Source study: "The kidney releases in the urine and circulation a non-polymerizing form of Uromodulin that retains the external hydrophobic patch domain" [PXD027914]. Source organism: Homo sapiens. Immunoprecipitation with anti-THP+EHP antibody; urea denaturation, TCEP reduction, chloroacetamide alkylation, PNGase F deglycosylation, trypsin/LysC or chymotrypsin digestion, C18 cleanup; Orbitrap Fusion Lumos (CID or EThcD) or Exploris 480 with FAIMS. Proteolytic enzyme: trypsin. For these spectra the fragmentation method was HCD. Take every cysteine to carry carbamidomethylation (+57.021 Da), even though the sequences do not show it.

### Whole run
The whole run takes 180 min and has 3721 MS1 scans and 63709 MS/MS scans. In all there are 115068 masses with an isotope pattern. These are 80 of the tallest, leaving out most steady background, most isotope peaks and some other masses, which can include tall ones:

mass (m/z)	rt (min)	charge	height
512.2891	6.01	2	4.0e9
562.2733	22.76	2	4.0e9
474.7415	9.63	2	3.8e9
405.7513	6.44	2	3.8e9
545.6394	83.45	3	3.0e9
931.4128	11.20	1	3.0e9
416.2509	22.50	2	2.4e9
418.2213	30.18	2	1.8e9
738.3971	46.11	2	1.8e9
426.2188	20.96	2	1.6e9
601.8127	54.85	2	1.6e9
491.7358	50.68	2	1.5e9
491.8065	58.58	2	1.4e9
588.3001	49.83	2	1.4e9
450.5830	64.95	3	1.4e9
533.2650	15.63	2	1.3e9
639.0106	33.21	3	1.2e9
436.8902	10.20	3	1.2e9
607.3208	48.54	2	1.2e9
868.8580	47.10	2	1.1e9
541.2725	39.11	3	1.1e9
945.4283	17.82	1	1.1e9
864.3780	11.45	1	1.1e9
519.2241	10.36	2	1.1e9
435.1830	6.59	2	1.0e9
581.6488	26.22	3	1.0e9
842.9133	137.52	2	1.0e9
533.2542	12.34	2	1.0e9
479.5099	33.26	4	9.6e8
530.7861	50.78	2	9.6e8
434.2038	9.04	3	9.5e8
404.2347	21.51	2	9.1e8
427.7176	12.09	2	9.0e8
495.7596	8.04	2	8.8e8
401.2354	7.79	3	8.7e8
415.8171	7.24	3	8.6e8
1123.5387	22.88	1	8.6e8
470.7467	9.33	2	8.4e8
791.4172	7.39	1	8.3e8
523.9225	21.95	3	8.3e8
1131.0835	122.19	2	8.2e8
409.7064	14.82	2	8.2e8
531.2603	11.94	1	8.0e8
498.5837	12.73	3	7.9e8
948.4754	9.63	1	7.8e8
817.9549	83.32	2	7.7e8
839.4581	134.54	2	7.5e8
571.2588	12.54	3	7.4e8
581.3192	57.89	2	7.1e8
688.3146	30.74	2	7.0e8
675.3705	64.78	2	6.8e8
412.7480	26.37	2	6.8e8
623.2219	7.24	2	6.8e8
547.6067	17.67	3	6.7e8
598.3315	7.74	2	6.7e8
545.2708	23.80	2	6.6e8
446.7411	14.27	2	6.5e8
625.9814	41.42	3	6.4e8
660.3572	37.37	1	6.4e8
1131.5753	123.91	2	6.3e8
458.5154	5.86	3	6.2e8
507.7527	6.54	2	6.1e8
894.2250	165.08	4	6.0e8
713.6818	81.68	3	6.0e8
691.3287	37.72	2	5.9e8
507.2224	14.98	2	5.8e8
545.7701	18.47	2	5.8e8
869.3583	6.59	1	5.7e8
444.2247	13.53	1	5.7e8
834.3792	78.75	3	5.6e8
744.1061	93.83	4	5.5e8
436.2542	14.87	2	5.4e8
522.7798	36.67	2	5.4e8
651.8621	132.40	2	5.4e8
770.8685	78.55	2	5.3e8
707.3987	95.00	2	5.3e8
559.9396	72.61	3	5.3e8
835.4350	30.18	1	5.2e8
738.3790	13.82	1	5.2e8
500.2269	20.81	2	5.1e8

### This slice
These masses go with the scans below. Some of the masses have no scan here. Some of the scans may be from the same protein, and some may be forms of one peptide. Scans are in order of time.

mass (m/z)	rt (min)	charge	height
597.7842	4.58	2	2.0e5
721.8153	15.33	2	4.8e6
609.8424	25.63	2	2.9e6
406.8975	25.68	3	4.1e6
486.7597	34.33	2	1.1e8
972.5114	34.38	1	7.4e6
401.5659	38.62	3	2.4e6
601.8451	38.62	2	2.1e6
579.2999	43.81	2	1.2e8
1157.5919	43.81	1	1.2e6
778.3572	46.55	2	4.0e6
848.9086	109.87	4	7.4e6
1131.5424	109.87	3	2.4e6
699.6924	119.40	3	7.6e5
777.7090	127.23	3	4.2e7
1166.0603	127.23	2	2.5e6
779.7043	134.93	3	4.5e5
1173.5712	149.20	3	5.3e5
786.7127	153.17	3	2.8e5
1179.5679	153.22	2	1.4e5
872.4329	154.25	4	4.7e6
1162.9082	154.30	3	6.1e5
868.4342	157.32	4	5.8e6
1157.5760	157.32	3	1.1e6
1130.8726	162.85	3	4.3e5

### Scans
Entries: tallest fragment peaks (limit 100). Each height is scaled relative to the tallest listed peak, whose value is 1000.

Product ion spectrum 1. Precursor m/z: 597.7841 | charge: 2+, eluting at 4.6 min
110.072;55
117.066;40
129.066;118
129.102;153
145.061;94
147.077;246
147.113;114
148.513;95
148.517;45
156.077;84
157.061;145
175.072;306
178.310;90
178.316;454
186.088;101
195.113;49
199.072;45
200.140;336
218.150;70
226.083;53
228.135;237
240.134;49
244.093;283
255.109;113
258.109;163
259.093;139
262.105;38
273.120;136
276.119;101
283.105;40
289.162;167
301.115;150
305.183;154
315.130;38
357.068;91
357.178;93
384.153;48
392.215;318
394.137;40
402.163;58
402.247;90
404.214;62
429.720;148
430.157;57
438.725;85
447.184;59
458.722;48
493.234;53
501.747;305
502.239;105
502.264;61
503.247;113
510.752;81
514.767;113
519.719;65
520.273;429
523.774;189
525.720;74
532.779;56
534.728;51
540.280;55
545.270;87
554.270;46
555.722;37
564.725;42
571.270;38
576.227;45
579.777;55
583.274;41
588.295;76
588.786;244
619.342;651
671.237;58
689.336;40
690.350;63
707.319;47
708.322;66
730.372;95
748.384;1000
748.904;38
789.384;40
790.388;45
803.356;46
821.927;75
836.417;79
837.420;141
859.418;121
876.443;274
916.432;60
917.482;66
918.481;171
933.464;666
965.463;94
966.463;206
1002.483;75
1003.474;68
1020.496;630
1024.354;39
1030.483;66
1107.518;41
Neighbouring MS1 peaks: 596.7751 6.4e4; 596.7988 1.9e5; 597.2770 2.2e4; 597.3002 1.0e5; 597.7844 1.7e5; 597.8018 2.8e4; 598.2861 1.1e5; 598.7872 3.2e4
ID: SSSGQEVQSSAK (confidence 99%)
From: Keratin, type I cytoskeletal 9 (KRT9, P35527) (or a close relative), a common contaminant
Assigned peaks: 748.384 [y_7], 933.464 [y_9], 619.342 [y_6], 1020.496 [y_10], 520.273 [y_5], 200.140 [y_2-H2O], 392.215 [y_4], 175.072 [b_2], 501.747 [y_10-H2O^2+], 244.093 [b_3-H2O], 876.443 [y_8], 147.077 [a_2], 228.135 [internal VQ], 258.109 [internal QE], 305.183 [y_3], 129.102 [y_1-H2O], 301.115 [b_4-H2O], 429.720 [y_8-H2O^2+], 157.061 [b_2-H2O], 273.120 [internal SGQ], 859.418 [y_8-NH3], 147.113 [y_1], 255.109 [internal SGQ-H2O], 503.247 [y_5-NH3], 502.239 [y_10-NH3^2+], 186.088 [internal GQ], 730.372 [y_7-H2O], 145.061 [internal SG], 357.178 [internal QEV], 438.725 [y_8^2+], 510.752 [y_10^2+], 1002.483 [y_10-H2O], 218.150 [y_2], 1003.474 [y_10-NH3], 502.264 [y_5-H2O], 916.432 [y_9-NH3], 447.184 [b_5], 402.163 [internal SGQE], 430.157 [b_5-NH3], 458.722 [y_9-NH3^2+], 554.270 [y_11^2+], 803.356 [b_8], 576.227 [b_6], 117.066 [internal SG-CO], 262.105 [b_3], 315.130 [internal GQE]

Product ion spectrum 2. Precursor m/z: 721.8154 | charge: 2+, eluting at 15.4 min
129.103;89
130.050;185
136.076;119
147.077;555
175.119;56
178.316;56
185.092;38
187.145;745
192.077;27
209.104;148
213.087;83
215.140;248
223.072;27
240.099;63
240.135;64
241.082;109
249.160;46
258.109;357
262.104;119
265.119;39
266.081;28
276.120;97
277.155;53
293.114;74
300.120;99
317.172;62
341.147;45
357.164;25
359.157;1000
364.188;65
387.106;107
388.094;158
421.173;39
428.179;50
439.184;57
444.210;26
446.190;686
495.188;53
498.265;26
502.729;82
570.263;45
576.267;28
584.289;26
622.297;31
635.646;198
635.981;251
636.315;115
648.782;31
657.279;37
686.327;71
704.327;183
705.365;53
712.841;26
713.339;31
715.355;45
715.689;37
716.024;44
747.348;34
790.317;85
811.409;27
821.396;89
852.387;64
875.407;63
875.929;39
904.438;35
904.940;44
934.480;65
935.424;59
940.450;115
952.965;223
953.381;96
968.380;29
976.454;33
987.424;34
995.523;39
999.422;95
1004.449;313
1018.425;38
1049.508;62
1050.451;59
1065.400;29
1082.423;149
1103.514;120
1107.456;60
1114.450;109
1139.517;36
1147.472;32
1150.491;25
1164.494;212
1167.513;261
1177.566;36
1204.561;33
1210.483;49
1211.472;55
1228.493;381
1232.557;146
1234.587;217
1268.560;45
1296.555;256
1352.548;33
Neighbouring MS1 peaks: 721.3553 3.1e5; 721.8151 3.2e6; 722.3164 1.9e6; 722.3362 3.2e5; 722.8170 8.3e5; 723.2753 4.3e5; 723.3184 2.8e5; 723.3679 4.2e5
ID: TLNDM(+15.99)RQEYEQ (confidence 99%)
From: Keratin, type I cytoskeletal 9 (KRT9, P35527) (or a close relative), a common contaminant
Assigned peaks: 187.145 [a_2], 147.077 [y_1], 1228.493 [y_9], 258.109 [y_2-H2O], 1004.449 [b_8], 1167.513 [b_9], 1296.555 [b_10], 215.140 [b_2], 1164.494 [y_9-CH4SO], 130.050 [y_1-NH3], 1232.557 [b_10-CH4SO], 1103.514 [b_9-CH4SO], 136.076 [Y immonium], 940.450 [b_8-CH4SO], 1114.450 [y_8], 276.120 [y_2], 999.422 [y_7], 502.729 [b_8^2+], 852.387 [y_6], 875.407 [b_7], 935.424 [y_7-CH4SO], 1050.451 [y_8-CH4SO], 439.184 [y_3], 1211.472 [y_9-NH3], 1210.483 [y_9-H2O], 1268.560 [a_10], 421.173 [y_3-H2O], 1139.517 [a_9], 987.424 [b_8-NH3], 747.348 [b_6], 976.454 [a_8], 648.782 [b_10^2+], 811.409 [b_7-CH4SO], 444.210 [b_4], 1150.491 [b_9-NH3]

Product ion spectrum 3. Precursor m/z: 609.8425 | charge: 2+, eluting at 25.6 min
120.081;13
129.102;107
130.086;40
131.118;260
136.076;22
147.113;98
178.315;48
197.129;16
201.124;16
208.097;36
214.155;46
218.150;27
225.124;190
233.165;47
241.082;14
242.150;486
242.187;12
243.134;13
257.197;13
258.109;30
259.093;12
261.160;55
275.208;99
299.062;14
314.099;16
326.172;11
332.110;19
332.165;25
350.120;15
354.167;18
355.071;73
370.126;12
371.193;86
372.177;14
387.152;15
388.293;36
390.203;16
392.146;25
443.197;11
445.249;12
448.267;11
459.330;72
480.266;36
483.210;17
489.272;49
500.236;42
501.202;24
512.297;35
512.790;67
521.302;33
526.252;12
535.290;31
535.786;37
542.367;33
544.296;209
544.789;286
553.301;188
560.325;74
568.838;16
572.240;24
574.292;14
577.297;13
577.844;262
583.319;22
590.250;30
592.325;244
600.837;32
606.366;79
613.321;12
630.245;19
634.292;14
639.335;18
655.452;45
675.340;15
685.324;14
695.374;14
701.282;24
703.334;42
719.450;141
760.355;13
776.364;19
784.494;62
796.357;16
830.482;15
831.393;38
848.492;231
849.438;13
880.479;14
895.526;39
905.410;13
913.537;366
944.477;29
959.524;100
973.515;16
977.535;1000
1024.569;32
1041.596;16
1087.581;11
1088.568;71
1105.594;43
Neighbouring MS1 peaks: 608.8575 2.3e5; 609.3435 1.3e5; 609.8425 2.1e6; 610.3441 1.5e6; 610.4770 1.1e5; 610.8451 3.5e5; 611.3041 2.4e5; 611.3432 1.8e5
ID: LQEELM(+15.99)ALKK (confidence 99%)
From: Keratin, type I cytoskeletal 9 (KRT9, P35527) (or a close relative), a common contaminant
Assigned peaks: 977.535 [y_8], 242.150 [b_2], 913.537 [y_8-CH4SO], 544.789 [y_9-NH3^2+], 577.844 [p-CH4SO^2+], 848.492 [y_7], 544.296 [y_9-H2O^2+], 225.124 [b_2-NH3], 553.301 [y_9^2+], 719.450 [y_6], 129.102 [y_1-H2O], 959.524 [y_8-H2O], 275.208 [y_2], 147.113 [y_1], 371.193 [b_3], 606.366 [y_5], 459.330 [y_4], 1088.568 [y_9-NH3], 784.494 [y_7-CH4SO], 489.272 [y_8^2+], 214.155 [a_2], 655.452 [y_6-CH4SO], 1105.594 [y_9], 500.236 [b_4], 130.086 [y_1-NH3], 831.393 [b_7], 480.266 [y_8-H2O^2+], 388.293 [y_3], 542.367 [y_5-CH4SO], 521.302 [y_9-CH4SO^2+], 600.837 [p-H2O^2+], 258.109 [internal QE], 944.477 [b_8], 332.165 [internal LM(+15.99)A], 354.167 [b_3-NH3], 483.210 [b_4-NH3], 1041.596 [y_9-CH4SO], 387.152 [internal QEE], 830.482 [y_7-H2O], 241.082 [internal EE-H2O], 880.479 [b_8-CH4SO], 372.177 [internal EEL], 257.197 [y_2-H2O], 760.355 [b_6], 243.134 [internal EL], 445.249 [internal LM(+15.99)AL], 613.321 [b_5], 242.187 [internal LK], 259.093 [internal EE], 1087.581 [y_9-H2O]

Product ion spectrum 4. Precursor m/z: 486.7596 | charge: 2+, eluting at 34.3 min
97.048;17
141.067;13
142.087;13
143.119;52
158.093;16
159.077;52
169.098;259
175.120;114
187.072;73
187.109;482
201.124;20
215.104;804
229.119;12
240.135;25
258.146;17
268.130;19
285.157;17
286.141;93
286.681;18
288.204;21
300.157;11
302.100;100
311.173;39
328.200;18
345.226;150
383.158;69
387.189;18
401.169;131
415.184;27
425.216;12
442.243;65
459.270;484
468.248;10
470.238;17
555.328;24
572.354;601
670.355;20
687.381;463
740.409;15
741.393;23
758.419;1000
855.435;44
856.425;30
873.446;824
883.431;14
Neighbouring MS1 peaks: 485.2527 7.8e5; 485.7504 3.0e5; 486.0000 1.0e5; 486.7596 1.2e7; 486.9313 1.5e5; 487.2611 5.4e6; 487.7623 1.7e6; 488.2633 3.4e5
ID: VDADINGLR (confidence 99%)
From: Keratin, type I cytoskeletal 9 (KRT9, P35527) (or a close relative), a common contaminant
Assigned peaks: 758.419 [y_7], 873.446 [y_8], 215.104 [b_2], 572.354 [y_5], 459.270 [y_4], 187.109 [a_2], 687.381 [y_6], 345.226 [y_3], 401.169 [b_4], 175.120 [y_1], 302.100 [internal DAD], 286.141 [b_3], 187.072 [internal DA], 383.158 [b_4-H2O], 442.243 [y_4-NH3], 159.077 [internal DA-CO], 855.435 [y_8-H2O], 856.425 [y_8-NH3], 415.184 [internal DADI], 555.328 [y_5-NH3], 741.393 [y_7-NH3], 288.204 [y_2], 670.355 [y_6-NH3], 201.124 [internal DI-CO], 268.130 [b_3-H2O], 328.200 [y_3-NH3], 286.681 [y_5^2+], 285.157 [internal ING], 258.146 [a_3], 158.093 [y_1-NH3], 740.409 [y_7-H2O], 229.119 [internal DI], 300.157 [internal ADI]

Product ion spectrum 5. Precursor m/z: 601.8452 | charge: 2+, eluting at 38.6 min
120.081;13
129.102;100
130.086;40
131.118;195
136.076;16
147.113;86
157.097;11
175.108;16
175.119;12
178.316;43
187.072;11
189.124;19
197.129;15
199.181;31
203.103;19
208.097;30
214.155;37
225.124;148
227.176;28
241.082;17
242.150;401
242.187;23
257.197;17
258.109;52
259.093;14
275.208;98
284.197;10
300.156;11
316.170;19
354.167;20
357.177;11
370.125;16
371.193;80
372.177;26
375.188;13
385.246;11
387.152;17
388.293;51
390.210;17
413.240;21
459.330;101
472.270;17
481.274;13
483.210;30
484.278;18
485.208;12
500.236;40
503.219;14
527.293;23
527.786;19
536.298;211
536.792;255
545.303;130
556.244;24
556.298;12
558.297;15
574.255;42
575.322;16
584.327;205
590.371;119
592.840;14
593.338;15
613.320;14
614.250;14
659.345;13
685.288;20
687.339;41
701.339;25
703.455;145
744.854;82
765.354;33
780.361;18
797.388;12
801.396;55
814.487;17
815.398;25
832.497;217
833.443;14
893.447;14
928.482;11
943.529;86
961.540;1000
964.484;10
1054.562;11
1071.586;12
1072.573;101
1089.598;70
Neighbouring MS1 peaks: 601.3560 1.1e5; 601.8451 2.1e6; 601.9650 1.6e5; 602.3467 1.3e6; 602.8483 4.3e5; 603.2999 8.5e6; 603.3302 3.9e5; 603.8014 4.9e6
Against scan 3, this peptide measures about 15.99 Da lighter. Recurring here: scan 3's b_2, b_3, b_4, b_5, y_1, y_2, y_3 and y_4. Shifted by that mass: scan 3's b_7 to 815.398, b_8 to 928.482, y_5 to 590.371, y_6 to 703.455, y_7 to 832.497.
ID: LQEELMALKK (confidence 99%)
From: Keratin, type I cytoskeletal 9 (KRT9, P35527) (or a close relative), a common contaminant
Assigned peaks: 961.540 [y_8], 242.150 [b_2], 536.792 [y_9-NH3^2+], 832.497 [y_7], 536.298 [y_9-H2O^2+], 225.124 [b_2-NH3], 703.455 [y_6], 545.303 [y_9^2+], 590.371 [y_5], 459.330 [y_4], 1072.573 [y_9-NH3], 129.102 [y_1-H2O], 275.208 [y_2], 943.529 [y_8-H2O], 147.113 [y_1], 371.193 [b_3], 1089.598 [y_9], 258.109 [internal QE], 388.293 [y_3], 130.086 [y_1-NH3], 500.236 [b_4], 214.155 [a_2], 483.210 [b_4-NH3], 372.177 [internal EEL], 815.398 [b_7], 242.187 [internal LK], 354.167 [b_3-NH3], 316.170 [internal LMA], 814.487 [y_7-H2O], 472.270 [y_8-H2O^2+], 257.197 [y_2-H2O], 387.152 [internal QEE], 241.082 [internal EE-H2O], 593.338 [p-NH3^2+], 613.320 [b_5], 592.840 [p-H2O^2+], 503.219 [internal EELM], 259.093 [internal EE], 481.274 [y_8^2+], 797.388 [b_7-H2O], 1071.586 [y_9-H2O], 928.482 [b_8]

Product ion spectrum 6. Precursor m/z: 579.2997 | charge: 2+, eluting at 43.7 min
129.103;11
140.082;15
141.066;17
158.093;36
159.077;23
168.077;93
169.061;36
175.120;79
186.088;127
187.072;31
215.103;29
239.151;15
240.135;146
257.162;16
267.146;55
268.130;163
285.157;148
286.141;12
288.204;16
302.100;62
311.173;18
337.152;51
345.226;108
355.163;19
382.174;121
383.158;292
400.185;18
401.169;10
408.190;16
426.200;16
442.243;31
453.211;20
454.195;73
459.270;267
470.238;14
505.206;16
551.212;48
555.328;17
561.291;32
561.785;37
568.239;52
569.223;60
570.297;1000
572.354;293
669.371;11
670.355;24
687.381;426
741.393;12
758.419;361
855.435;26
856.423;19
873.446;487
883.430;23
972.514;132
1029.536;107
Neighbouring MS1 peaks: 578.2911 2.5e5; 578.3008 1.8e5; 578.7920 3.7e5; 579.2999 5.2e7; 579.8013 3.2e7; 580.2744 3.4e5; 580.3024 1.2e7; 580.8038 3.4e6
Compared with scan 4, this peptide measures about 185.08 Da heavier. Recurring here: that scan's y_1, y_2, y_3, y_4, y_5, y_6, y_7 and y_8. Moved by the same mass: scan 4's b_2 to 400.185 (b_4 here).
ID: QGVDADINGLR (confidence 99%)
From: Keratin, type I cytoskeletal 9 (KRT9, P35527) (or a close relative), a common contaminant
Assigned peaks: 570.297 [p-H2O^2+], 873.446 [y_8], 687.381 [y_6], 758.419 [y_7], 572.354 [y_5], 383.158 [b_4-NH3], 459.270 [y_4], 268.130 [b_3-NH3], 285.157 [b_3], 972.514 [y_9], 186.088 [b_2], 382.174 [b_4-H2O], 345.226 [y_3], 1029.536 [y_10], 168.077 [b_2-H2O], 175.120 [y_1], 454.195 [b_5-NH3], 302.100 [internal DAD], 569.223 [b_6-NH3], 267.146 [b_3-H2O], 568.239 [b_6-H2O], 169.061 [b_2-NH3], 158.093 [a_2], 442.243 [y_4-NH3], 187.072 [internal DA], 215.103 [internal VD], 855.435 [y_8-H2O], 670.355 [y_6-NH3], 159.077 [internal DA-CO], 453.211 [b_5-H2O], 856.423 [y_8-NH3], 400.185 [b_4], 555.328 [y_5-NH3], 288.204 [y_2], 257.162 [a_3], 286.141 [internal VDA], 741.393 [y_7-NH3], 669.371 [y_6-H2O], 401.169 [internal VDAD]

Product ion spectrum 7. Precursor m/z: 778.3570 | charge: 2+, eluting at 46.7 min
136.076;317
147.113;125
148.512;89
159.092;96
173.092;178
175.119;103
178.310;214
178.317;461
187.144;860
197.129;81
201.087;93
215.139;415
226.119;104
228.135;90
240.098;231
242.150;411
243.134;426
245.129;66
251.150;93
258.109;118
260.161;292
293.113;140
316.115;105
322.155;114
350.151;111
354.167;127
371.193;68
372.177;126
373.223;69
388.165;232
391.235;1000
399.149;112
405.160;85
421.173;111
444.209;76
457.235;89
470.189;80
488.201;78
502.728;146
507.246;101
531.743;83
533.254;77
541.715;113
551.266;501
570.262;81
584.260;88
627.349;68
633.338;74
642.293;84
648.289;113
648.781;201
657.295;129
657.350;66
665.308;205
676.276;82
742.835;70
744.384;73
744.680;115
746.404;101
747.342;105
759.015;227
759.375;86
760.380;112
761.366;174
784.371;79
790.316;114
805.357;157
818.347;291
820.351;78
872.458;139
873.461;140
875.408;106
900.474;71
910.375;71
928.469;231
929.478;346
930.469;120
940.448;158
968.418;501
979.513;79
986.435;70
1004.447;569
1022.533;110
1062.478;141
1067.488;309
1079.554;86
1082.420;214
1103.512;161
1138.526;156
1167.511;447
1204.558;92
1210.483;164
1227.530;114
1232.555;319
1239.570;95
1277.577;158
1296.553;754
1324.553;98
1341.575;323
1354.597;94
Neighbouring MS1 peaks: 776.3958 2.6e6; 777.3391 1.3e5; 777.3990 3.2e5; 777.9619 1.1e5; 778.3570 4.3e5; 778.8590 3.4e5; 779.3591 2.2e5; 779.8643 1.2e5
Relative to scan 2, the neutral mass is about 113.08 Da heavier. Recurring here: that scan's b_4, b_6, b_7, b_8, b_8^2+, b_9, b_10 and b_10^2+. Shifted by that mass: scan 2's y_1 to 260.161 (y_2 here), y_8 to 1227.530 (y_9 here), y_9 to 1341.575 (y_10 here).
ID: TLNDM(+15.99)RQEYEQL (confidence 99%)
From: Keratin, type I cytoskeletal 9 (KRT9, P35527) (or a close relative), a common contaminant
Assigned peaks: 187.144 [a_2], 1296.553 [b_10], 1004.447 [b_8], 1167.511 [b_9], 243.134 [y_2-NH3], 215.139 [b_2], 242.150 [y_2-H2O], 1341.575 [y_10], 1232.555 [b_10-CH4SO], 136.076 [Y immonium], 260.161 [y_2], 648.781 [b_10^2+], 1103.512 [b_9-CH4SO], 940.448 [b_8-CH4SO], 1277.577 [y_10-CH4SO], 502.728 [b_8^2+], 372.177 [y_3-NH3], 1227.530 [y_9], 421.173 [internal QEY], 875.408 [b_7], 747.342 [b_6], 1324.553 [y_10-NH3], 584.260 [b_9^2+], 197.129 [b_2-H2O], 444.209 [b_4], 986.435 [b_8-H2O], 371.193 [y_3-H2O]

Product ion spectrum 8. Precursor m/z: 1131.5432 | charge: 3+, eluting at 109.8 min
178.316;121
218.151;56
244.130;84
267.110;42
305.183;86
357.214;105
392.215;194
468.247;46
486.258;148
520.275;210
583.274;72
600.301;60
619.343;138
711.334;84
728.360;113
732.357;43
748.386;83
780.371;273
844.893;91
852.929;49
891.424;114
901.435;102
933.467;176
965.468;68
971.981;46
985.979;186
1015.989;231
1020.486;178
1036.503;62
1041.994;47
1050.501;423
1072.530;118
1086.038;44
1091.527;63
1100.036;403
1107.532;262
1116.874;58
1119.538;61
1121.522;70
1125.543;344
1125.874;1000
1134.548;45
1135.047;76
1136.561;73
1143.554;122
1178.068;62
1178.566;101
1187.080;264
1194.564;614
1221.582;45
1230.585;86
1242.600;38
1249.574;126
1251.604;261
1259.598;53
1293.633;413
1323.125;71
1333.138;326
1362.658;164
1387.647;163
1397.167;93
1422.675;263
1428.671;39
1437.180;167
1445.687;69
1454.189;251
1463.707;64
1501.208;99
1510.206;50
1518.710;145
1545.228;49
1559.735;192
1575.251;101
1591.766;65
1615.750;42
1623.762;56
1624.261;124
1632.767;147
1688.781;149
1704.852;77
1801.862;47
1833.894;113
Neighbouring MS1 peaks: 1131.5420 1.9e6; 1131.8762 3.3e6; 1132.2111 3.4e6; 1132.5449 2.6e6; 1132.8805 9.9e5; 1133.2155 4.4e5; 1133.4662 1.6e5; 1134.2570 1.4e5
Against scan 1, this peptide measures about 2198.05 Da heavier. Shared peaks include scan 1's y_2, y_3, y_4, y_5, y_6, y_7 and y_9.
ID: KDIENQYETQITQIEHEVSSSGQEVQSSAK (confidence 99%)
From: Keratin, type I cytoskeletal 9 (KRT9, P35527) (or a close relative), a common contaminant
Assigned peaks: 1125.874 [p-NH3^3+], 1194.564 [y_12], 1050.501 [b_17^2+], 1293.633 [y_13], 1100.036 [b_18^2+], 1125.543 [p-H2O^3+], 1333.138 [y_24^2+], 780.371 [y_15^2+], 1422.675 [y_14], 1107.532 [y_11], 1251.604 [y_23^2+], 1454.189 [y_26^2+], 1015.989 [y_19^2+], 520.275 [y_5], 392.215 [y_4], 1559.735 [y_15], 985.979 [b_16^2+], 933.467 [y_9], 1437.180 [b_25^2+], 1362.658 [b_11], 1387.647 [b_24^2+], 1688.781 [y_16], 486.258 [b_4], 1632.767 [y_29^2+], 1518.710 [y_27^2+], 619.343 [y_6], 1249.574 [b_10], 1624.261 [y_29-NH3^2+], 1143.554 [b_19^2+], 1072.530 [y_20^2+], 891.424 [b_7], 1833.894 [b_15], 728.360 [b_6], 357.214 [b_3], 901.435 [y_17^2+], 1575.251 [y_28^2+], 1178.566 [b_20-H2O^2+ 13C], 1501.208 [b_26^2+], 1397.167 [y_25^2+], 844.893 [y_16^2+], 305.183 [y_3], 1230.585 [b_21^2+], 244.130 [b_2], 711.334 [b_6-NH3], 748.386 [y_7], 1704.852 [b_14], 1135.047 [b_19-NH3^2+], 1136.561 [y_21^2+], 583.274 [b_5-NH3], 1323.125 [b_23^2+], 1121.522 [b_9], 1445.687 [b_12-H2O], 965.468 [y_18^2+], 1591.766 [b_13], 1463.707 [b_12], 1091.527 [b_18-NH3^2+], 1178.068 [b_20-H2O^2+], 600.301 [b_5], 218.151 [y_2], 1623.762 [b_29^2+], 1510.206 [y_27-NH3^2+], 852.929 [b_14^2+], 1041.994 [b_17-NH3^2+], 1801.862 [y_17], 468.247 [b_4-H2O], 1221.582 [b_21-H2O^2+], 1134.548 [b_19-H2O^2+], 732.357 [b_12^2+], 267.110 [internal EH], 1428.671 [b_25-NH3^2+], 1242.600 [y_23-H2O^2+]

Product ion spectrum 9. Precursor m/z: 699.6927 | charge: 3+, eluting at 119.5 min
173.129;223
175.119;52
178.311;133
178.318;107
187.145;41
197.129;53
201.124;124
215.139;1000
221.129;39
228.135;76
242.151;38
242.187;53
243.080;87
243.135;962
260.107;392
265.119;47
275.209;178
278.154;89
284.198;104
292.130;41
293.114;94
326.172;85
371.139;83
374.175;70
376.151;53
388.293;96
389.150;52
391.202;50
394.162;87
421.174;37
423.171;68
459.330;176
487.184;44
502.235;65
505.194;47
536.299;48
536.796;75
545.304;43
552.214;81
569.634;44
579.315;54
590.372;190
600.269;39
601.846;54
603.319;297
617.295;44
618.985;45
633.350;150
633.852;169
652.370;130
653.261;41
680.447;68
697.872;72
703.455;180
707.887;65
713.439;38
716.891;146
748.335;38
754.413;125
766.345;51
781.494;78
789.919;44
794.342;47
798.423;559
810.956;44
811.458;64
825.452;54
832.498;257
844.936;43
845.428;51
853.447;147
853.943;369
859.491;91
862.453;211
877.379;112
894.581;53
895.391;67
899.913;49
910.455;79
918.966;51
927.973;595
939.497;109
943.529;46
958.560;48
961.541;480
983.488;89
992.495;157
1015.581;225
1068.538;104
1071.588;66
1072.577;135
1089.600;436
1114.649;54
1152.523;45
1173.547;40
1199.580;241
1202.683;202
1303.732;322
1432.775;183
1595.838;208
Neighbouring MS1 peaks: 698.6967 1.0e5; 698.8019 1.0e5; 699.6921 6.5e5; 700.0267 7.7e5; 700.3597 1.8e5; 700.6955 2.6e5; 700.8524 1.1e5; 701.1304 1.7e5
Relative to scan 5, the neutral mass is about 894.38 Da heavier. The peaks in common include scan 5's y_3, y_4, y_5, y_6, y_7, y_8, y_9 and y_9^2+.
ID: LEMQYETLQEELMALKK (confidence 99%)
From: Keratin, type I cytoskeletal 9 (KRT9, P35527) (or a close relative), a common contaminant
Assigned peaks: 215.139 [a_2], 243.135 [b_2], 927.973 [y_15^2+], 798.423 [y_13^2+], 961.541 [y_8], 1089.600 [y_9], 260.107 [internal MQ], 853.943 [y_14-NH3^2+], 1303.732 [y_11], 832.498 [y_7], 862.453 [y_14^2+], 1595.838 [y_13], 1202.683 [y_10], 590.372 [y_5], 1432.775 [y_12], 703.455 [y_6], 275.209 [y_2], 459.330 [y_4], 992.495 [y_16^2+], 853.447 [y_14-H2O^2+], 716.891 [y_12^2+], 1072.577 [y_9-NH3], 652.370 [y_11^2+], 877.379 [b_7-H2O], 388.293 [y_3], 293.114 [internal YE], 983.488 [y_16-H2O^2+], 394.162 [internal YET], 371.139 [internal EMQ-H2O], 552.214 [internal EMQY], 536.796 [y_9-NH3^2+], 374.175 [b_3], 423.171 [internal MQY], 895.391 [b_7], 1071.588 [y_9-H2O], 707.887 [y_12-H2O^2+], 502.235 [b_4], 601.846 [y_10^2+], 242.187 [internal LK], 376.151 [internal YET-H2O], 389.150 [internal EMQ], 918.966 [y_15-H2O^2+], 766.345 [a_6], 536.299 [y_9-H2O^2+], 794.342 [b_6], 265.119 [internal YE-CO], 943.529 [y_8-H2O], 618.985 [y_15^3+], 545.304 [y_9^2+], 292.130 [internal QY], 242.151 [internal LQ], 421.174 [internal QYE]

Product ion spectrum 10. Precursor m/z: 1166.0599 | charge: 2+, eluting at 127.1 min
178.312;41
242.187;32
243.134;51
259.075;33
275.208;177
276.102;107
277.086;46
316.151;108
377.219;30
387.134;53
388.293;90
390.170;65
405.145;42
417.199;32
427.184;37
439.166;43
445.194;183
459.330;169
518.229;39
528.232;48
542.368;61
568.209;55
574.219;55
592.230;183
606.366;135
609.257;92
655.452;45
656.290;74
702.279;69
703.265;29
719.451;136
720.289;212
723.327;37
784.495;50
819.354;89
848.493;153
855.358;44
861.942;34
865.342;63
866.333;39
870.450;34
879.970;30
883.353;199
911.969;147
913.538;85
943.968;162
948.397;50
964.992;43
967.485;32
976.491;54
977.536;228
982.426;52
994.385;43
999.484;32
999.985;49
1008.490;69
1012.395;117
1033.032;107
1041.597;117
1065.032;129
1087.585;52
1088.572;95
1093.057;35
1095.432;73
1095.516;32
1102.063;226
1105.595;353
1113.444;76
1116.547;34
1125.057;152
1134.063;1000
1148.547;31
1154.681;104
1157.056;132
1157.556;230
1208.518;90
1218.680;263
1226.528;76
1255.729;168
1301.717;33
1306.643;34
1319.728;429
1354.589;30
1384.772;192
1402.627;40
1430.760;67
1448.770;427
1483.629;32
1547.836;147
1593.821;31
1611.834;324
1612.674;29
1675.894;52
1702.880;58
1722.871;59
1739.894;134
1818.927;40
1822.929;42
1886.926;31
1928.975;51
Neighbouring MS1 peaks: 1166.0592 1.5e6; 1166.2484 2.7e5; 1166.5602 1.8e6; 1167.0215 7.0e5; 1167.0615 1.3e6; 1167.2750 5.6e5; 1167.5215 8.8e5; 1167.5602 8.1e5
Compared with scan 3, the neutral mass is about 1112.43 Da heavier. Recurring here: scan 3's y_2, y_3, y_4, y_5, y_6, y_7, y_8 and y_9. Shifted by that mass: scan 3's b_2 to 1354.589 (b_11 here), b_3 to 1483.629 (b_12 here), b_4 to 1612.674 (b_13 here).
ID: SDLEM(+15.99)QYETLQEELM(+15.99)ALKK (confidence 99%)
From: Keratin, type I cytoskeletal 9 (KRT9, P35527) (or a close relative), a common contaminant
Assigned peaks: 1134.063 [p-CH4SO^2+], 1319.728 [y_11], 1448.770 [y_12], 1105.595 [y_9], 1611.834 [y_13], 1218.680 [y_10], 1157.556 [p-NH3^2+], 977.536 [y_8], 720.289 [b_6], 883.353 [b_7], 1384.772 [y_12-CH4SO], 592.230 [b_5], 445.194 [b_4], 275.208 [y_2], 459.330 [y_4], 1255.729 [y_11-CH4SO], 943.968 [y_15^2+], 848.493 [y_7], 1547.836 [y_13-CH4SO], 911.969 [y_15-CH4SO^2+], 719.451 [y_6], 606.366 [y_5], 1739.894 [y_14], 1157.056 [p-H2O^2+], 1065.032 [y_17^2+], 1041.597 [y_9-CH4SO], 1012.395 [b_8], 316.151 [b_3], 276.102 [internal M(+15.99)Q], 1033.032 [y_17-CH4SO^2+], 1154.681 [y_10-CH4SO], 1088.572 [y_9-NH3], 1208.518 [b_10-H2O], 388.293 [y_3], 819.354 [b_7-CH4SO], 913.538 [y_8-CH4SO], 1113.444 [b_9], 1226.528 [b_10], 656.290 [b_6-CH4SO], 1095.432 [b_9-H2O], 702.279 [b_6-H2O], 1008.490 [y_16^2+], 1430.760 [y_12-H2O], 390.170 [internal LEM(+15.99)], 865.342 [b_7-H2O], 542.368 [y_5-CH4SO], 1722.871 [y_14-NH3], 568.209 [internal EM(+15.99)QY], 574.219 [b_5-H2O], 976.491 [y_16-CH4SO^2+], 387.134 [internal EM(+15.99)Q-H2O], 1087.585 [y_9-H2O], 1675.894 [y_14-CH4SO], 243.134 [internal LE], 948.397 [b_8-CH4SO], 784.495 [y_7-CH4SO], 999.985 [y_16-NH3^2+], 528.232 [b_5-CH4SO], 277.086 [internal EM(+15.99)], 655.452 [y_6-CH4SO], 855.358 [a_7], 439.166 [internal M(+15.99)QY], 994.385 [b_8-H2O], 1822.929 [y_15-CH4SO], 405.145 [internal EM(+15.99)Q], 866.333 [b_7-NH3], 518.229 [internal LEM(+15.99)Q], 427.184 [b_4-H2O], 861.942 [y_14-NH3^2+], 870.450 [y_14^2+], 1301.717 [y_11-H2O], 259.075 [internal EM(+15.99)-H2O], 242.187 [internal LK], 417.199 [a_4], 1483.629 [b_12], 999.484 [y_16-H2O^2+], 1593.821 [y_13-H2O], 1886.926 [y_15], 1354.589 [b_11], 703.265 [b_6-NH3], 1612.674 [b_13]

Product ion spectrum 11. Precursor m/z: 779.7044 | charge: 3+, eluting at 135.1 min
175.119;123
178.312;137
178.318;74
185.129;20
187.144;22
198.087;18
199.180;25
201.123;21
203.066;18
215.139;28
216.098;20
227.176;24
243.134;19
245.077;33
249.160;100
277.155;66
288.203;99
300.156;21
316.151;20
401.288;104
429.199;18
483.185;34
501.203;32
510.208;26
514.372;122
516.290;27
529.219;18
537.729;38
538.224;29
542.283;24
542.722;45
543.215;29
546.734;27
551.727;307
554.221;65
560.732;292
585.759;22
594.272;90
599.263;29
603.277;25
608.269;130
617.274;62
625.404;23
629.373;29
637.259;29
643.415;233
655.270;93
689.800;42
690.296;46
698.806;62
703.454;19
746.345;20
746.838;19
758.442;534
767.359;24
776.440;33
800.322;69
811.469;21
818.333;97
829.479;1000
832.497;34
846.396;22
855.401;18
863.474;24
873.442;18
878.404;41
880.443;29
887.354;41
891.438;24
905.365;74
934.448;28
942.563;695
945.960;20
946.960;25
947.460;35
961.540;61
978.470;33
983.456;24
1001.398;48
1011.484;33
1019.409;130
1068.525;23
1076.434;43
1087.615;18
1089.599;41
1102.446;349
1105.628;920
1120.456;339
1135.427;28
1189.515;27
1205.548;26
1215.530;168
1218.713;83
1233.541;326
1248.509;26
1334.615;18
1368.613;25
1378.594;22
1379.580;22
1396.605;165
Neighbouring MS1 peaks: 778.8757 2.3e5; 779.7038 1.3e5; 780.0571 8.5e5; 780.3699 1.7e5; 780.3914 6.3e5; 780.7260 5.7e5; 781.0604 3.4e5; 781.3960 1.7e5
ID: SDLEM(+15.99)QYETLQEELMALKK and a sodium ion in place of a proton (+21.982 Da), position not fixed by the fragments (confidence 40%); or anything else (confidence 60%)
From: Keratin, type I cytoskeletal 9 (KRT9, P35527) (or a close relative), a common contaminant, if the peptide is right
Assigned peaks: 961.540 [y_8], 1089.599 [y_9], 947.460 [y_15^2+ 13C], 832.497 [y_7], 1011.484 [y_16^2+], 1135.427 [b_9], 1248.509 [b_10], 946.960 [y_15^2+], 316.151 [b_3], 703.454 [y_6], 203.066 [b_2], 873.442 [y_14^2+]

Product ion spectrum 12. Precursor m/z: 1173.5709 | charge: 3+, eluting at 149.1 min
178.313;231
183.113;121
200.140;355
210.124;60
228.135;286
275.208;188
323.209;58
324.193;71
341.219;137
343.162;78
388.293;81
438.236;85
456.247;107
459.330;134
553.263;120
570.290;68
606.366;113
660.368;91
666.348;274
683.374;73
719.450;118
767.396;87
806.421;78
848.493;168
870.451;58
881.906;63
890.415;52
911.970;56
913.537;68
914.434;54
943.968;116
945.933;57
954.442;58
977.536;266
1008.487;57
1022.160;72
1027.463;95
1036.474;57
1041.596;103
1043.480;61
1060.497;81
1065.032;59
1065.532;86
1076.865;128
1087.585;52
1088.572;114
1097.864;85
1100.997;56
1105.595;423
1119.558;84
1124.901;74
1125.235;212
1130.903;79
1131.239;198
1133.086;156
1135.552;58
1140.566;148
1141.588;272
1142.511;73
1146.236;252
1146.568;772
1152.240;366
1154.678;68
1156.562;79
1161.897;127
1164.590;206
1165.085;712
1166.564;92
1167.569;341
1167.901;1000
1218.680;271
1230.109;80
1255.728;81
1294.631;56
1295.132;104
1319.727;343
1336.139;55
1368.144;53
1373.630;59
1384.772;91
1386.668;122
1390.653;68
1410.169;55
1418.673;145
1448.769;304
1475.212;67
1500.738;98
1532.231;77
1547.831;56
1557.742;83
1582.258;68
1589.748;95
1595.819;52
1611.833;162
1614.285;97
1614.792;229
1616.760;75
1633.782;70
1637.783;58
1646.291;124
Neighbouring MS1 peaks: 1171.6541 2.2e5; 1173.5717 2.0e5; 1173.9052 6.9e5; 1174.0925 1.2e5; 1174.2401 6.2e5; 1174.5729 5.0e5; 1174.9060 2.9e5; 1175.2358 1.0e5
Against scan 10, the neutral mass is about 1187.59 Da heavier. Recurring here: that scan's y_7, y_8, y_9, y_10, y_11, y_12, y_13 and y_14^2+.
ID: QVLDNLTMEKSDLEM(+31.99)QYETLQEELM(+15.99)ALKK (confidence 50%); or QVLDNLTM(+31.99)EKSDLEMQYETLQEELM(+15.99)ALKK (confidence 30%); or anything else (confidence 20%)
Same sequence; the site is what is uncertain.
From: Keratin, type I cytoskeletal 9 (KRT9, P35527) (or a close relative), a common contaminant
Assigned peaks (top candidate): 1167.901 [p-NH3^3+], 1105.595 [y_9], 1152.240 [p-CH4SO^3+], 200.140 [a_2], 1319.727 [y_11], 1167.569 [p-H2O^3+], 1448.769 [y_12], 228.135 [b_2], 666.348 [b_6-NH3], 1218.680 [y_10], 977.536 [y_8], 1614.792 [y_27-CH4SO^2+ 13C], 275.208 [y_2], 848.493 [y_7], 1611.833 [y_13], 1418.673 [y_23^2+], 341.219 [b_3], 459.330 [y_4], 1646.291 [y_27^2+], 1386.668 [y_23-CH4SO^2+], 553.263 [b_5-NH3], 719.450 [y_6], 1088.572 [y_9-NH3], 606.366 [y_5], 456.247 [b_4], 1041.596 [y_9-CH4SO], 1614.285 [y_27-CH4SO^2+], 1589.748 [y_26^2+], 660.368 [y_11^2+], 1384.772 [y_12-CH4SO], 767.396 [b_7-NH3], 438.236 [b_4-H2O], 1097.864 [y_27^3+], 1557.742 [y_26-CH4SO^2+], 1255.728 [y_11-CH4SO], 388.293 [y_3], 343.162 [internal LDN], 806.421 [y_13^2+], 1532.231 [y_25^2+], 1142.511 [b_19-NH3^2+], 683.374 [b_6], 324.193 [b_3-NH3], 913.537 [y_8-CH4SO], 570.290 [b_5], 1154.678 [y_10-CH4SO], 1475.212 [y_24^2+], 881.906 [b_15-NH3^2+], 210.124 [b_2-H2O], 1637.783 [y_27-NH3^2+], 323.209 [b_3-H2O], 870.451 [y_14^2+], 954.442 [b_16^2+], 945.933 [b_16-NH3^2+], 1547.831 [y_13-CH4SO], 1410.169 [y_23-NH3^2+], 1368.144 [y_22^2+], 1087.585 [y_9-H2O], 890.415 [b_15^2+]

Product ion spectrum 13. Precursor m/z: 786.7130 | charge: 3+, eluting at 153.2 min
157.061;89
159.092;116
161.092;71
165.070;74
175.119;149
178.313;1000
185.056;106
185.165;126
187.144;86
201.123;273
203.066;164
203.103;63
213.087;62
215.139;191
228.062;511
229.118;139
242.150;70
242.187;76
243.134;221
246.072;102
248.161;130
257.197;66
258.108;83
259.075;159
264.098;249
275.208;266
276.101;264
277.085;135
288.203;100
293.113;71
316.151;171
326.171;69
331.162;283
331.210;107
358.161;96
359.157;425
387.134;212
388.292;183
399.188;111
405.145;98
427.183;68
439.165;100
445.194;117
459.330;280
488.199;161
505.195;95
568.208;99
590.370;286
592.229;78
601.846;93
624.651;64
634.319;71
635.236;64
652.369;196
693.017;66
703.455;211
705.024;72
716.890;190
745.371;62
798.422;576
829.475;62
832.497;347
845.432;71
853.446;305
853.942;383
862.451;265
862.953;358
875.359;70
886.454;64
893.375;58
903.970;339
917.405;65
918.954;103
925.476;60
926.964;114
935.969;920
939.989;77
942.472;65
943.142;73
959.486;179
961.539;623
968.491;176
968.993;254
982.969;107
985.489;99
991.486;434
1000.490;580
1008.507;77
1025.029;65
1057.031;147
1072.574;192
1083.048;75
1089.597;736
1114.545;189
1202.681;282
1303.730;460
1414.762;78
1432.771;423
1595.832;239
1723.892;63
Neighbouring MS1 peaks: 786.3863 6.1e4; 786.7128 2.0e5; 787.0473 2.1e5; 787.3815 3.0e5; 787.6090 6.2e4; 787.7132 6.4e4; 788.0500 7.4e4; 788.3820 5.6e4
Relative to scan 10, this peptide measures about 27.01 Da heavier. Recurring here: that scan's y_2, y_3 and y_4.
ID: (+43.01)-SDLEM(+15.99)QYETLQEELMALKK (confidence 85%); or anything else (confidence 15%)
From: Keratin, type I cytoskeletal 9 (KRT9, P35527) (or a close relative), a common contaminant
Assigned peaks: 935.969 [y_15^2+], 1089.597 [y_9], 961.539 [y_8], 1000.490 [y_16^2+], 798.422 [y_13^2+], 228.062 [b_2-H2O], 1303.730 [y_11], 991.486 [y_16-H2O^2+], 359.157 [b_3], 1432.771 [y_12], 853.942 [y_14-NH3^2+], 862.953 [y_14^2+ 13C], 832.497 [y_7], 903.970 [y_15-CH4SO^2+], 853.446 [y_14-H2O^2+], 590.370 [y_5], 331.162 [a_3], 1202.681 [y_10], 459.330 [y_4], 201.123 [internal DL-CO], 275.208 [y_2], 862.451 [y_14^2+], 276.101 [internal M(+15.99)Q], 968.993 [y_16-CH4SO^2+ 13C], 1595.832 [y_13], 243.134 [internal LE], 387.134 [internal EM(+15.99)Q-H2O], 703.455 [y_6], 652.369 [y_11^2+], 1072.574 [y_9-NH3], 215.139 [internal TL], 716.890 [y_12^2+], 1114.545 [y_18^2+], 388.292 [y_3], 968.491 [y_16-CH4SO^2+], 488.199 [b_4], 259.075 [internal EM(+15.99)-H2O], 1057.031 [y_17^2+], 229.118 [internal DL], 277.085 [internal EM(+15.99)], 926.964 [y_15-H2O^2+], 246.072 [b_2], 439.165 [internal M(+15.99)QY], 568.208 [internal EM(+15.99)QY], 405.145 [internal EM(+15.99)Q], 358.161 [internal DLE], 505.195 [internal DLEM(+15.99)], 601.846 [y_10^2+], 187.144 [internal TL-CO], 258.108 [internal QE], 1414.762 [y_12-H2O], 242.187 [internal LK], 705.024 [y_17^3+], 293.113 [internal YE], 242.150 [internal LQ], 257.197 [y_2-H2O], 1025.029 [y_17-CH4SO^2+], 635.236 [b_5], 1723.892 [y_14]

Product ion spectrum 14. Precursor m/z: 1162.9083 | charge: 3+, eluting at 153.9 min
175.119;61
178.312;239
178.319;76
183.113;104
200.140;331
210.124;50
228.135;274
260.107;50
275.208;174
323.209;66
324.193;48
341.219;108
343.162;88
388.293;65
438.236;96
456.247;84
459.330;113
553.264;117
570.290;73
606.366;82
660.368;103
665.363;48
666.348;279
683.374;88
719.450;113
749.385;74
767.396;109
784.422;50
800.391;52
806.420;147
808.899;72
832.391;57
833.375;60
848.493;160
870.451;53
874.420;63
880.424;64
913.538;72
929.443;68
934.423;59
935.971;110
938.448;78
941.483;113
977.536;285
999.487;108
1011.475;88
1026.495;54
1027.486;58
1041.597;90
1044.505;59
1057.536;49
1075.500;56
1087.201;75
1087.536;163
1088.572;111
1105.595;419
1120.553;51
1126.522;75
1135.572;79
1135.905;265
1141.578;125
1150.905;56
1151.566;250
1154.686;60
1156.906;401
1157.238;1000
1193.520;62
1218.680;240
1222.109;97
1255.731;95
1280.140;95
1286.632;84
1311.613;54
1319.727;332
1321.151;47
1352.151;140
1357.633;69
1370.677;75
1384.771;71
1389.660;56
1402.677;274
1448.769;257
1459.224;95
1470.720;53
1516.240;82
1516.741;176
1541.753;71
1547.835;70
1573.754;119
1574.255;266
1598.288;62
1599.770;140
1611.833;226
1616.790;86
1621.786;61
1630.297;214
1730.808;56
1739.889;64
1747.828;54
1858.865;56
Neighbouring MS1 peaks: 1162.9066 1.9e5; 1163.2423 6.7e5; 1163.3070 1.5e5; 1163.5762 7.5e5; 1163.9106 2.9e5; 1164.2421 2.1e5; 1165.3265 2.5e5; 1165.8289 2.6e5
Compared with scan 10, the neutral mass is about 1155.60 Da heavier. Shared peaks include scan 10's y_8, y_9, y_10, y_11, y_12, y_13, y_14 and y_14^2+. Moved by the same mass: scan 10's b_5 to 1747.828 (b_15 here).
ID: QVLDNLTMEKSDLEMQYETLQEELM(+15.99)ALKK (confidence 99%)
From: Keratin, type I cytoskeletal 9 (KRT9, P35527) (or a close relative), a common contaminant
Assigned peaks: 1157.238 [p-NH3^3+], 1105.595 [y_9], 1156.906 [p-H2O^3+], 1319.727 [y_11], 200.140 [a_2], 977.536 [y_8], 666.348 [b_6-NH3], 228.135 [b_2], 1402.677 [y_23^2+], 1574.255 [y_26^2+ 13C], 1448.769 [y_12], 1218.680 [y_10], 1611.833 [y_13], 1630.297 [y_27^2+], 1516.741 [y_25^2+ 13C], 275.208 [y_2], 1087.536 [y_27^3+ 13C], 848.493 [y_7], 806.420 [y_13^2+], 1599.770 [b_14-NH3], 1352.151 [y_22^2+], 1141.578 [p-CH4SO^3+], 1573.754 [y_26^2+], 553.264 [b_5-NH3], 719.450 [y_6], 459.330 [y_4], 1088.572 [y_9-NH3], 935.971 [y_15^2+], 767.396 [b_7-NH3], 341.219 [b_3], 660.368 [y_11^2+], 1222.109 [y_20^2+], 438.236 [b_4-H2O], 1255.731 [y_11-CH4SO], 1459.224 [y_24^2+], 1041.597 [y_9-CH4SO], 343.162 [internal LDN], 683.374 [b_6], 1616.790 [b_14], 1286.632 [y_21^2+], 456.247 [b_4], 1516.240 [y_25^2+], 606.366 [y_5], 938.448 [b_16^2+], 1087.201 [y_27^3+], 1370.677 [y_23-CH4SO^2+], 570.290 [b_5], 808.899 [b_14^2+], 913.538 [y_8-CH4SO], 1384.771 [y_12-CH4SO], 1541.753 [y_26-CH4SO^2+], 1547.835 [y_13-CH4SO], 1357.633 [b_12-NH3], 929.443 [b_16-H2O^2+], 323.209 [b_3-H2O], 388.293 [y_3], 1739.889 [y_14], 874.420 [b_15^2+], 1598.288 [y_27-CH4SO^2+], 1621.786 [y_27-NH3^2+], 1154.686 [y_10-CH4SO], 1044.505 [b_9], 1027.486 [b_9-NH3], 1075.500 [b_18-H2O^2+], 1730.808 [b_15-NH3], 1858.865 [b_16-NH3], 1747.828 [b_15], 1311.613 [b_22-NH3^2+], 1026.495 [b_9-H2O], 1470.720 [b_13-NH3], 870.451 [y_14^2+], 800.391 [b_14-NH3^2+], 260.107 [internal MQ], 210.124 [b_2-H2O], 784.422 [b_7], 665.363 [b_6-H2O], 324.193 [b_3-NH3]

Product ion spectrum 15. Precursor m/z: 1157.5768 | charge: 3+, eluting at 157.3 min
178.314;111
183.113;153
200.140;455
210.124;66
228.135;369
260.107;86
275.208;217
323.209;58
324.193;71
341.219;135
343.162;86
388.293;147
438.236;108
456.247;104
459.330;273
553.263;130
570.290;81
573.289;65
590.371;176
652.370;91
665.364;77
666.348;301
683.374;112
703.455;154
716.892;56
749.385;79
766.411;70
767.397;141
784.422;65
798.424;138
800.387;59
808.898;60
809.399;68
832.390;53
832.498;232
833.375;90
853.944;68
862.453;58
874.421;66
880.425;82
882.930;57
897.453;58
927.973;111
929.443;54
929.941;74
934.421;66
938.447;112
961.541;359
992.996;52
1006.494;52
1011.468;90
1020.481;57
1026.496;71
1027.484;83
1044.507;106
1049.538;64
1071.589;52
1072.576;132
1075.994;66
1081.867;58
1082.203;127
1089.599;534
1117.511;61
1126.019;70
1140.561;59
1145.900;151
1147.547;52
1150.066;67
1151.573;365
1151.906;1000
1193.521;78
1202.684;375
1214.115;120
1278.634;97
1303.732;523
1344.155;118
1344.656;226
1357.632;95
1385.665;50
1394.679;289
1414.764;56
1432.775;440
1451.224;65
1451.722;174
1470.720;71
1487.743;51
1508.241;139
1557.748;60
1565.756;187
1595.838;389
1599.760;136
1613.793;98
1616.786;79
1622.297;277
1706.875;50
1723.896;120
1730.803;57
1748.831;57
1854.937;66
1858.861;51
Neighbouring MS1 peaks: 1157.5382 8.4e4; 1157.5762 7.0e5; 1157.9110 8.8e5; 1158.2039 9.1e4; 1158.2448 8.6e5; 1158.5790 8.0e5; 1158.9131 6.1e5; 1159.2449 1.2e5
Compared with scan 14, this peptide measures about 15.99 Da lighter. Recurring here: that scan's b_9, b_14, b_14^2+, b_15^2+, b_16^2+, y_2, y_3 and y_4. Shifted by that mass: that scan's y_5 to 590.371, y_6 to 703.455, y_7 to 832.498, y_8 to 961.541, y_9 to 1089.599.
ID: QVLDNLTMEKSDLEMQYETLQEELMALKK (confidence 99%)
From: Keratin, type I cytoskeletal 9 (KRT9, P35527) (or a close relative), a common contaminant
Assigned peaks: 1151.906 [p-NH3^3+], 1089.599 [y_9], 1303.732 [y_11], 200.140 [a_2], 1432.775 [y_12], 1595.838 [y_13], 1202.684 [y_10], 228.135 [b_2], 1151.573 [p-H2O^3+], 961.541 [y_8], 666.348 [b_6-NH3], 1394.679 [y_23^2+], 1622.297 [y_27^2+], 459.330 [y_4], 832.498 [y_7], 1344.656 [y_22^2+ 13C], 275.208 [y_2], 1565.756 [y_26^2+], 590.371 [y_5], 1451.722 [y_24^2+ 13C], 703.455 [y_6], 388.293 [y_3], 767.397 [b_7-NH3], 1508.241 [y_25^2+], 798.424 [y_13^2+], 1599.760 [b_14-NH3], 341.219 [b_3], 1072.576 [y_9-NH3], 553.263 [b_5-NH3], 1082.203 [y_27^3+ 13C], 1214.115 [y_20^2+], 1723.896 [y_14], 1344.155 [y_22^2+], 683.374 [b_6], 938.447 [b_16^2+], 927.973 [y_15^2+], 438.236 [b_4-H2O], 1044.507 [b_9], 456.247 [b_4], 1613.793 [y_27-NH3^2+], 1278.634 [y_21^2+], 1357.632 [b_12-NH3], 652.370 [y_11^2+], 1011.468 [b_17-NH3^2+], 343.162 [internal LDN], 260.107 [internal MQ], 1027.484 [b_9-NH3], 570.290 [b_5], 1616.786 [b_14], 665.364 [b_6-H2O], 929.941 [b_16-NH3^2+], 1470.720 [b_13-NH3], 324.193 [b_3-NH3], 1026.496 [b_9-H2O], 1126.019 [b_19-H2O^2+], 766.411 [b_7-H2O], 853.944 [y_14-NH3^2+], 809.399 [b_14^2+ 13C], 1150.066 [y_19^2+], 210.124 [b_2-H2O], 1075.994 [b_18-NH3^2+], 1854.937 [y_15], 874.421 [b_15^2+], 1451.224 [y_24^2+], 784.422 [b_7], 808.898 [b_14^2+], 800.387 [b_14-NH3^2+], 323.209 [b_3-H2O], 897.453 [b_8-H2O], 1081.867 [y_27^3+], 862.453 [y_14^2+], 1730.803 [b_15-NH3], 1414.764 [y_12-H2O], 716.892 [y_12^2+], 929.443 [b_16-H2O^2+], 1071.589 [y_9-H2O], 1487.743 [b_13], 1858.861 [b_16-NH3], 1706.875 [y_14-NH3], 1385.665 [y_23-H2O^2+]

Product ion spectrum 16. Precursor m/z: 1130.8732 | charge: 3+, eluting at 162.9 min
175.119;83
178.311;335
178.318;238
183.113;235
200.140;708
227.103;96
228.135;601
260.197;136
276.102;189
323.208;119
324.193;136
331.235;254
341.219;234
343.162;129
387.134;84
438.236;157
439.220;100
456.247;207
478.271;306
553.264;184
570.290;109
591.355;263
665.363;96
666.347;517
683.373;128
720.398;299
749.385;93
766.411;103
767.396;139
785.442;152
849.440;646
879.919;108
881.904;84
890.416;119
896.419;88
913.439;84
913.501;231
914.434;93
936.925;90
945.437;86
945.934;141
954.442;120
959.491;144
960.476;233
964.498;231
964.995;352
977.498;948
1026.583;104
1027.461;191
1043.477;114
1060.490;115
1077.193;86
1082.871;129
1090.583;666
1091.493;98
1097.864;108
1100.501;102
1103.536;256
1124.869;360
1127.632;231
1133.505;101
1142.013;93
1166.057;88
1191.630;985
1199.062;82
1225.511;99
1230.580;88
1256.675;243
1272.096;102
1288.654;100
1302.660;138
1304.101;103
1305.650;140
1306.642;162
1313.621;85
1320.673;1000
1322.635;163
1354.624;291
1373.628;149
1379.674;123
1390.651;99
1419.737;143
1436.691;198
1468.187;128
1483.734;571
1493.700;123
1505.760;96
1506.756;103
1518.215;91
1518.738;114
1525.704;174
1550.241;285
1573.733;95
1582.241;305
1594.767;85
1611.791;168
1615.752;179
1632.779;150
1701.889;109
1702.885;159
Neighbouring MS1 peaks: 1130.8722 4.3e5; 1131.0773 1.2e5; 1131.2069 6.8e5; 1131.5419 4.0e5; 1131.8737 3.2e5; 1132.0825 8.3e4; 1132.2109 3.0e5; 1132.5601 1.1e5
Against scan 14, the neutral mass is about 96.11 Da lighter. Shared peaks include that scan's b_2, b_3, b_4, b_5 and b_6. Moved by the same mass, divided by the ion's charge: that scan's b_16^2+ to 890.416 (b_15^2+ here), y_22^2+ to 1304.101 (y_21^2+ here), y_23^2+ to 1354.624 (y_22^2+ here), y_25^2+ to 1468.187 (y_24^2+ here), y_26^2+ to 1525.704 (y_25^2+ here).
ID: QVLDNLTMEKSDLEM(+31.99)QYETLQEELM(+15.99)ALK (confidence 50%); or QVLDNLTM(+31.99)EKSDLEMQYETLQEELM(+15.99)ALK (confidence 35%); or anything else (confidence 15%)
Same sequence; the site is what is uncertain.
From: Keratin, type I cytoskeletal 9 (KRT9, P35527) (or a close relative), a common contaminant
Assigned peaks (top candidate): 1320.673 [y_11], 1191.630 [y_10], 977.498 [y_8], 200.140 [a_2], 1090.583 [y_9], 849.440 [y_7], 228.135 [b_2], 1483.734 [y_12], 666.347 [b_6-NH3], 1124.869 [p-H2O^3+], 478.271 [y_4], 1582.241 [y_26^2+], 720.398 [y_6], 1354.624 [y_22^2+], 1550.241 [y_26-CH4SO^2+], 591.355 [y_5], 331.235 [y_3], 1256.675 [y_11-CH4SO], 341.219 [b_3], 960.476 [y_8-NH3], 913.501 [y_8-CH4SO], 1127.632 [y_10-CH4SO], 456.247 [b_4], 553.264 [b_5-NH3], 1525.704 [y_25^2+], 1611.791 [y_13], 438.236 [b_4-H2O], 785.442 [y_7-CH4SO], 959.491 [y_8-H2O], 1419.737 [y_12-CH4SO], 945.934 [b_16-NH3^2+], 767.396 [b_7-NH3], 1302.660 [y_11-H2O], 260.197 [y_2], 324.193 [b_3-NH3], 343.162 [internal LDN], 683.373 [b_6], 1468.187 [y_24^2+], 1493.700 [y_25-CH4SO^2+], 954.442 [b_16^2+], 323.208 [b_3-H2O], 890.416 [b_15^2+], 570.290 [b_5], 1026.583 [y_9-CH4SO], 1304.101 [y_21^2+], 766.411 [b_7-H2O], 1272.096 [y_21-CH4SO^2+], 1100.501 [b_18^2+], 439.220 [b_4-NH3], 1091.493 [b_18-H2O^2+], 665.363 [b_6-H2O], 1573.733 [y_26-NH3^2+], 1142.013 [b_19-H2O^2+], 945.437 [b_16-H2O^2+], 1594.767 [y_13-NH3], 881.904 [b_15-NH3^2+]

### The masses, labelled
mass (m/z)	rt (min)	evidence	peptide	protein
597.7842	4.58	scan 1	SSSGQEVQSSAK	KRT9 (or a close relative), a contaminant
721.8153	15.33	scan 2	TLNDM(+15.99)RQEYEQ	KRT9 (or a close relative), a contaminant
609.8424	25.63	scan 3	LQEELM(+15.99)ALKK	KRT9 (or a close relative), a contaminant
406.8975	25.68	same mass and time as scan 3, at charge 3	LQEELM(+15.99)ALKK	KRT9 (or a close relative), a contaminant
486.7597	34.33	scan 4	VDADINGLR	KRT9 (or a close relative), a contaminant
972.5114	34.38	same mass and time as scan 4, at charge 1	VDADINGLR	KRT9 (or a close relative), a contaminant
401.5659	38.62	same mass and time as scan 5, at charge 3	LQEELMALKK	KRT9 (or a close relative), a contaminant
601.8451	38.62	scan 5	LQEELMALKK	KRT9 (or a close relative), a contaminant
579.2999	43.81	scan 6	QGVDADINGLR	KRT9 (or a close relative), a contaminant
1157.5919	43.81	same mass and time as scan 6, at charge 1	QGVDADINGLR	KRT9 (or a close relative), a contaminant
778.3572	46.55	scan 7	TLNDM(+15.99)RQEYEQL	KRT9 (or a close relative), a contaminant
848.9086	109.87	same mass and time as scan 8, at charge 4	KDIENQYETQITQIEHEVSSSGQEVQSSAK	KRT9 (or a close relative), a contaminant
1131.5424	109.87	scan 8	KDIENQYETQITQIEHEVSSSGQEVQSSAK	KRT9 (or a close relative), a contaminant
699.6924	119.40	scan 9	LEMQYETLQEELMALKK	KRT9 (or a close relative), a contaminant
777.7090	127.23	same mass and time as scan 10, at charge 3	SDLEM(+15.99)QYETLQEELM(+15.99)ALKK	KRT9 (or a close relative), a contaminant
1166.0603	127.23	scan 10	SDLEM(+15.99)QYETLQEELM(+15.99)ALKK	KRT9 (or a close relative), a contaminant
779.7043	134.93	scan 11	SDLEM(+15.99)QYETLQEELMALKK with a sodium ion in place of a proton (+21.982 Da) (unlocalised) (only a guess)	KRT9 (or a close relative), a contaminant, if the peptide is right
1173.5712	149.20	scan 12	QVLDNLTMEKSDLEM(+31.99)QYETLQEELM(+15.99)ALKK (site uncertain)	KRT9 (or a close relative), a contaminant
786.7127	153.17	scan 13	(+43.01)-SDLEM(+15.99)QYETLQEELMALKK	KRT9 (or a close relative), a contaminant
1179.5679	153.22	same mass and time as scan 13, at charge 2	(+43.01)-SDLEM(+15.99)QYETLQEELMALKK	KRT9 (or a close relative), a contaminant
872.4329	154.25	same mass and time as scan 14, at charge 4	QVLDNLTMEKSDLEMQYETLQEELM(+15.99)ALKK	KRT9 (or a close relative), a contaminant
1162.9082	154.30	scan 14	QVLDNLTMEKSDLEMQYETLQEELM(+15.99)ALKK	KRT9 (or a close relative), a contaminant
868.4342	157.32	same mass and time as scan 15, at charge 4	QVLDNLTMEKSDLEMQYETLQEELMALKK	KRT9 (or a close relative), a contaminant
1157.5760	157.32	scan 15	QVLDNLTMEKSDLEMQYETLQEELMALKK	KRT9 (or a close relative), a contaminant
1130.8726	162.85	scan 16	QVLDNLTMEKSDLEM(+31.99)QYETLQEELM(+15.99)ALK (site uncertain)	KRT9 (or a close relative), a contaminant

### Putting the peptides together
- Scans 1, 2, 3, 4, 5, 6, 7, 8, 9, 10, 12, 13, 14, 15 and 16: 11 peptides of Keratin, type I cytoskeletal 9 (KRT9, P35527), a common contaminant. These scans cover residues 251-290, 322-333 and 339-368 of its 623 residues. Scan 11 may belong here too.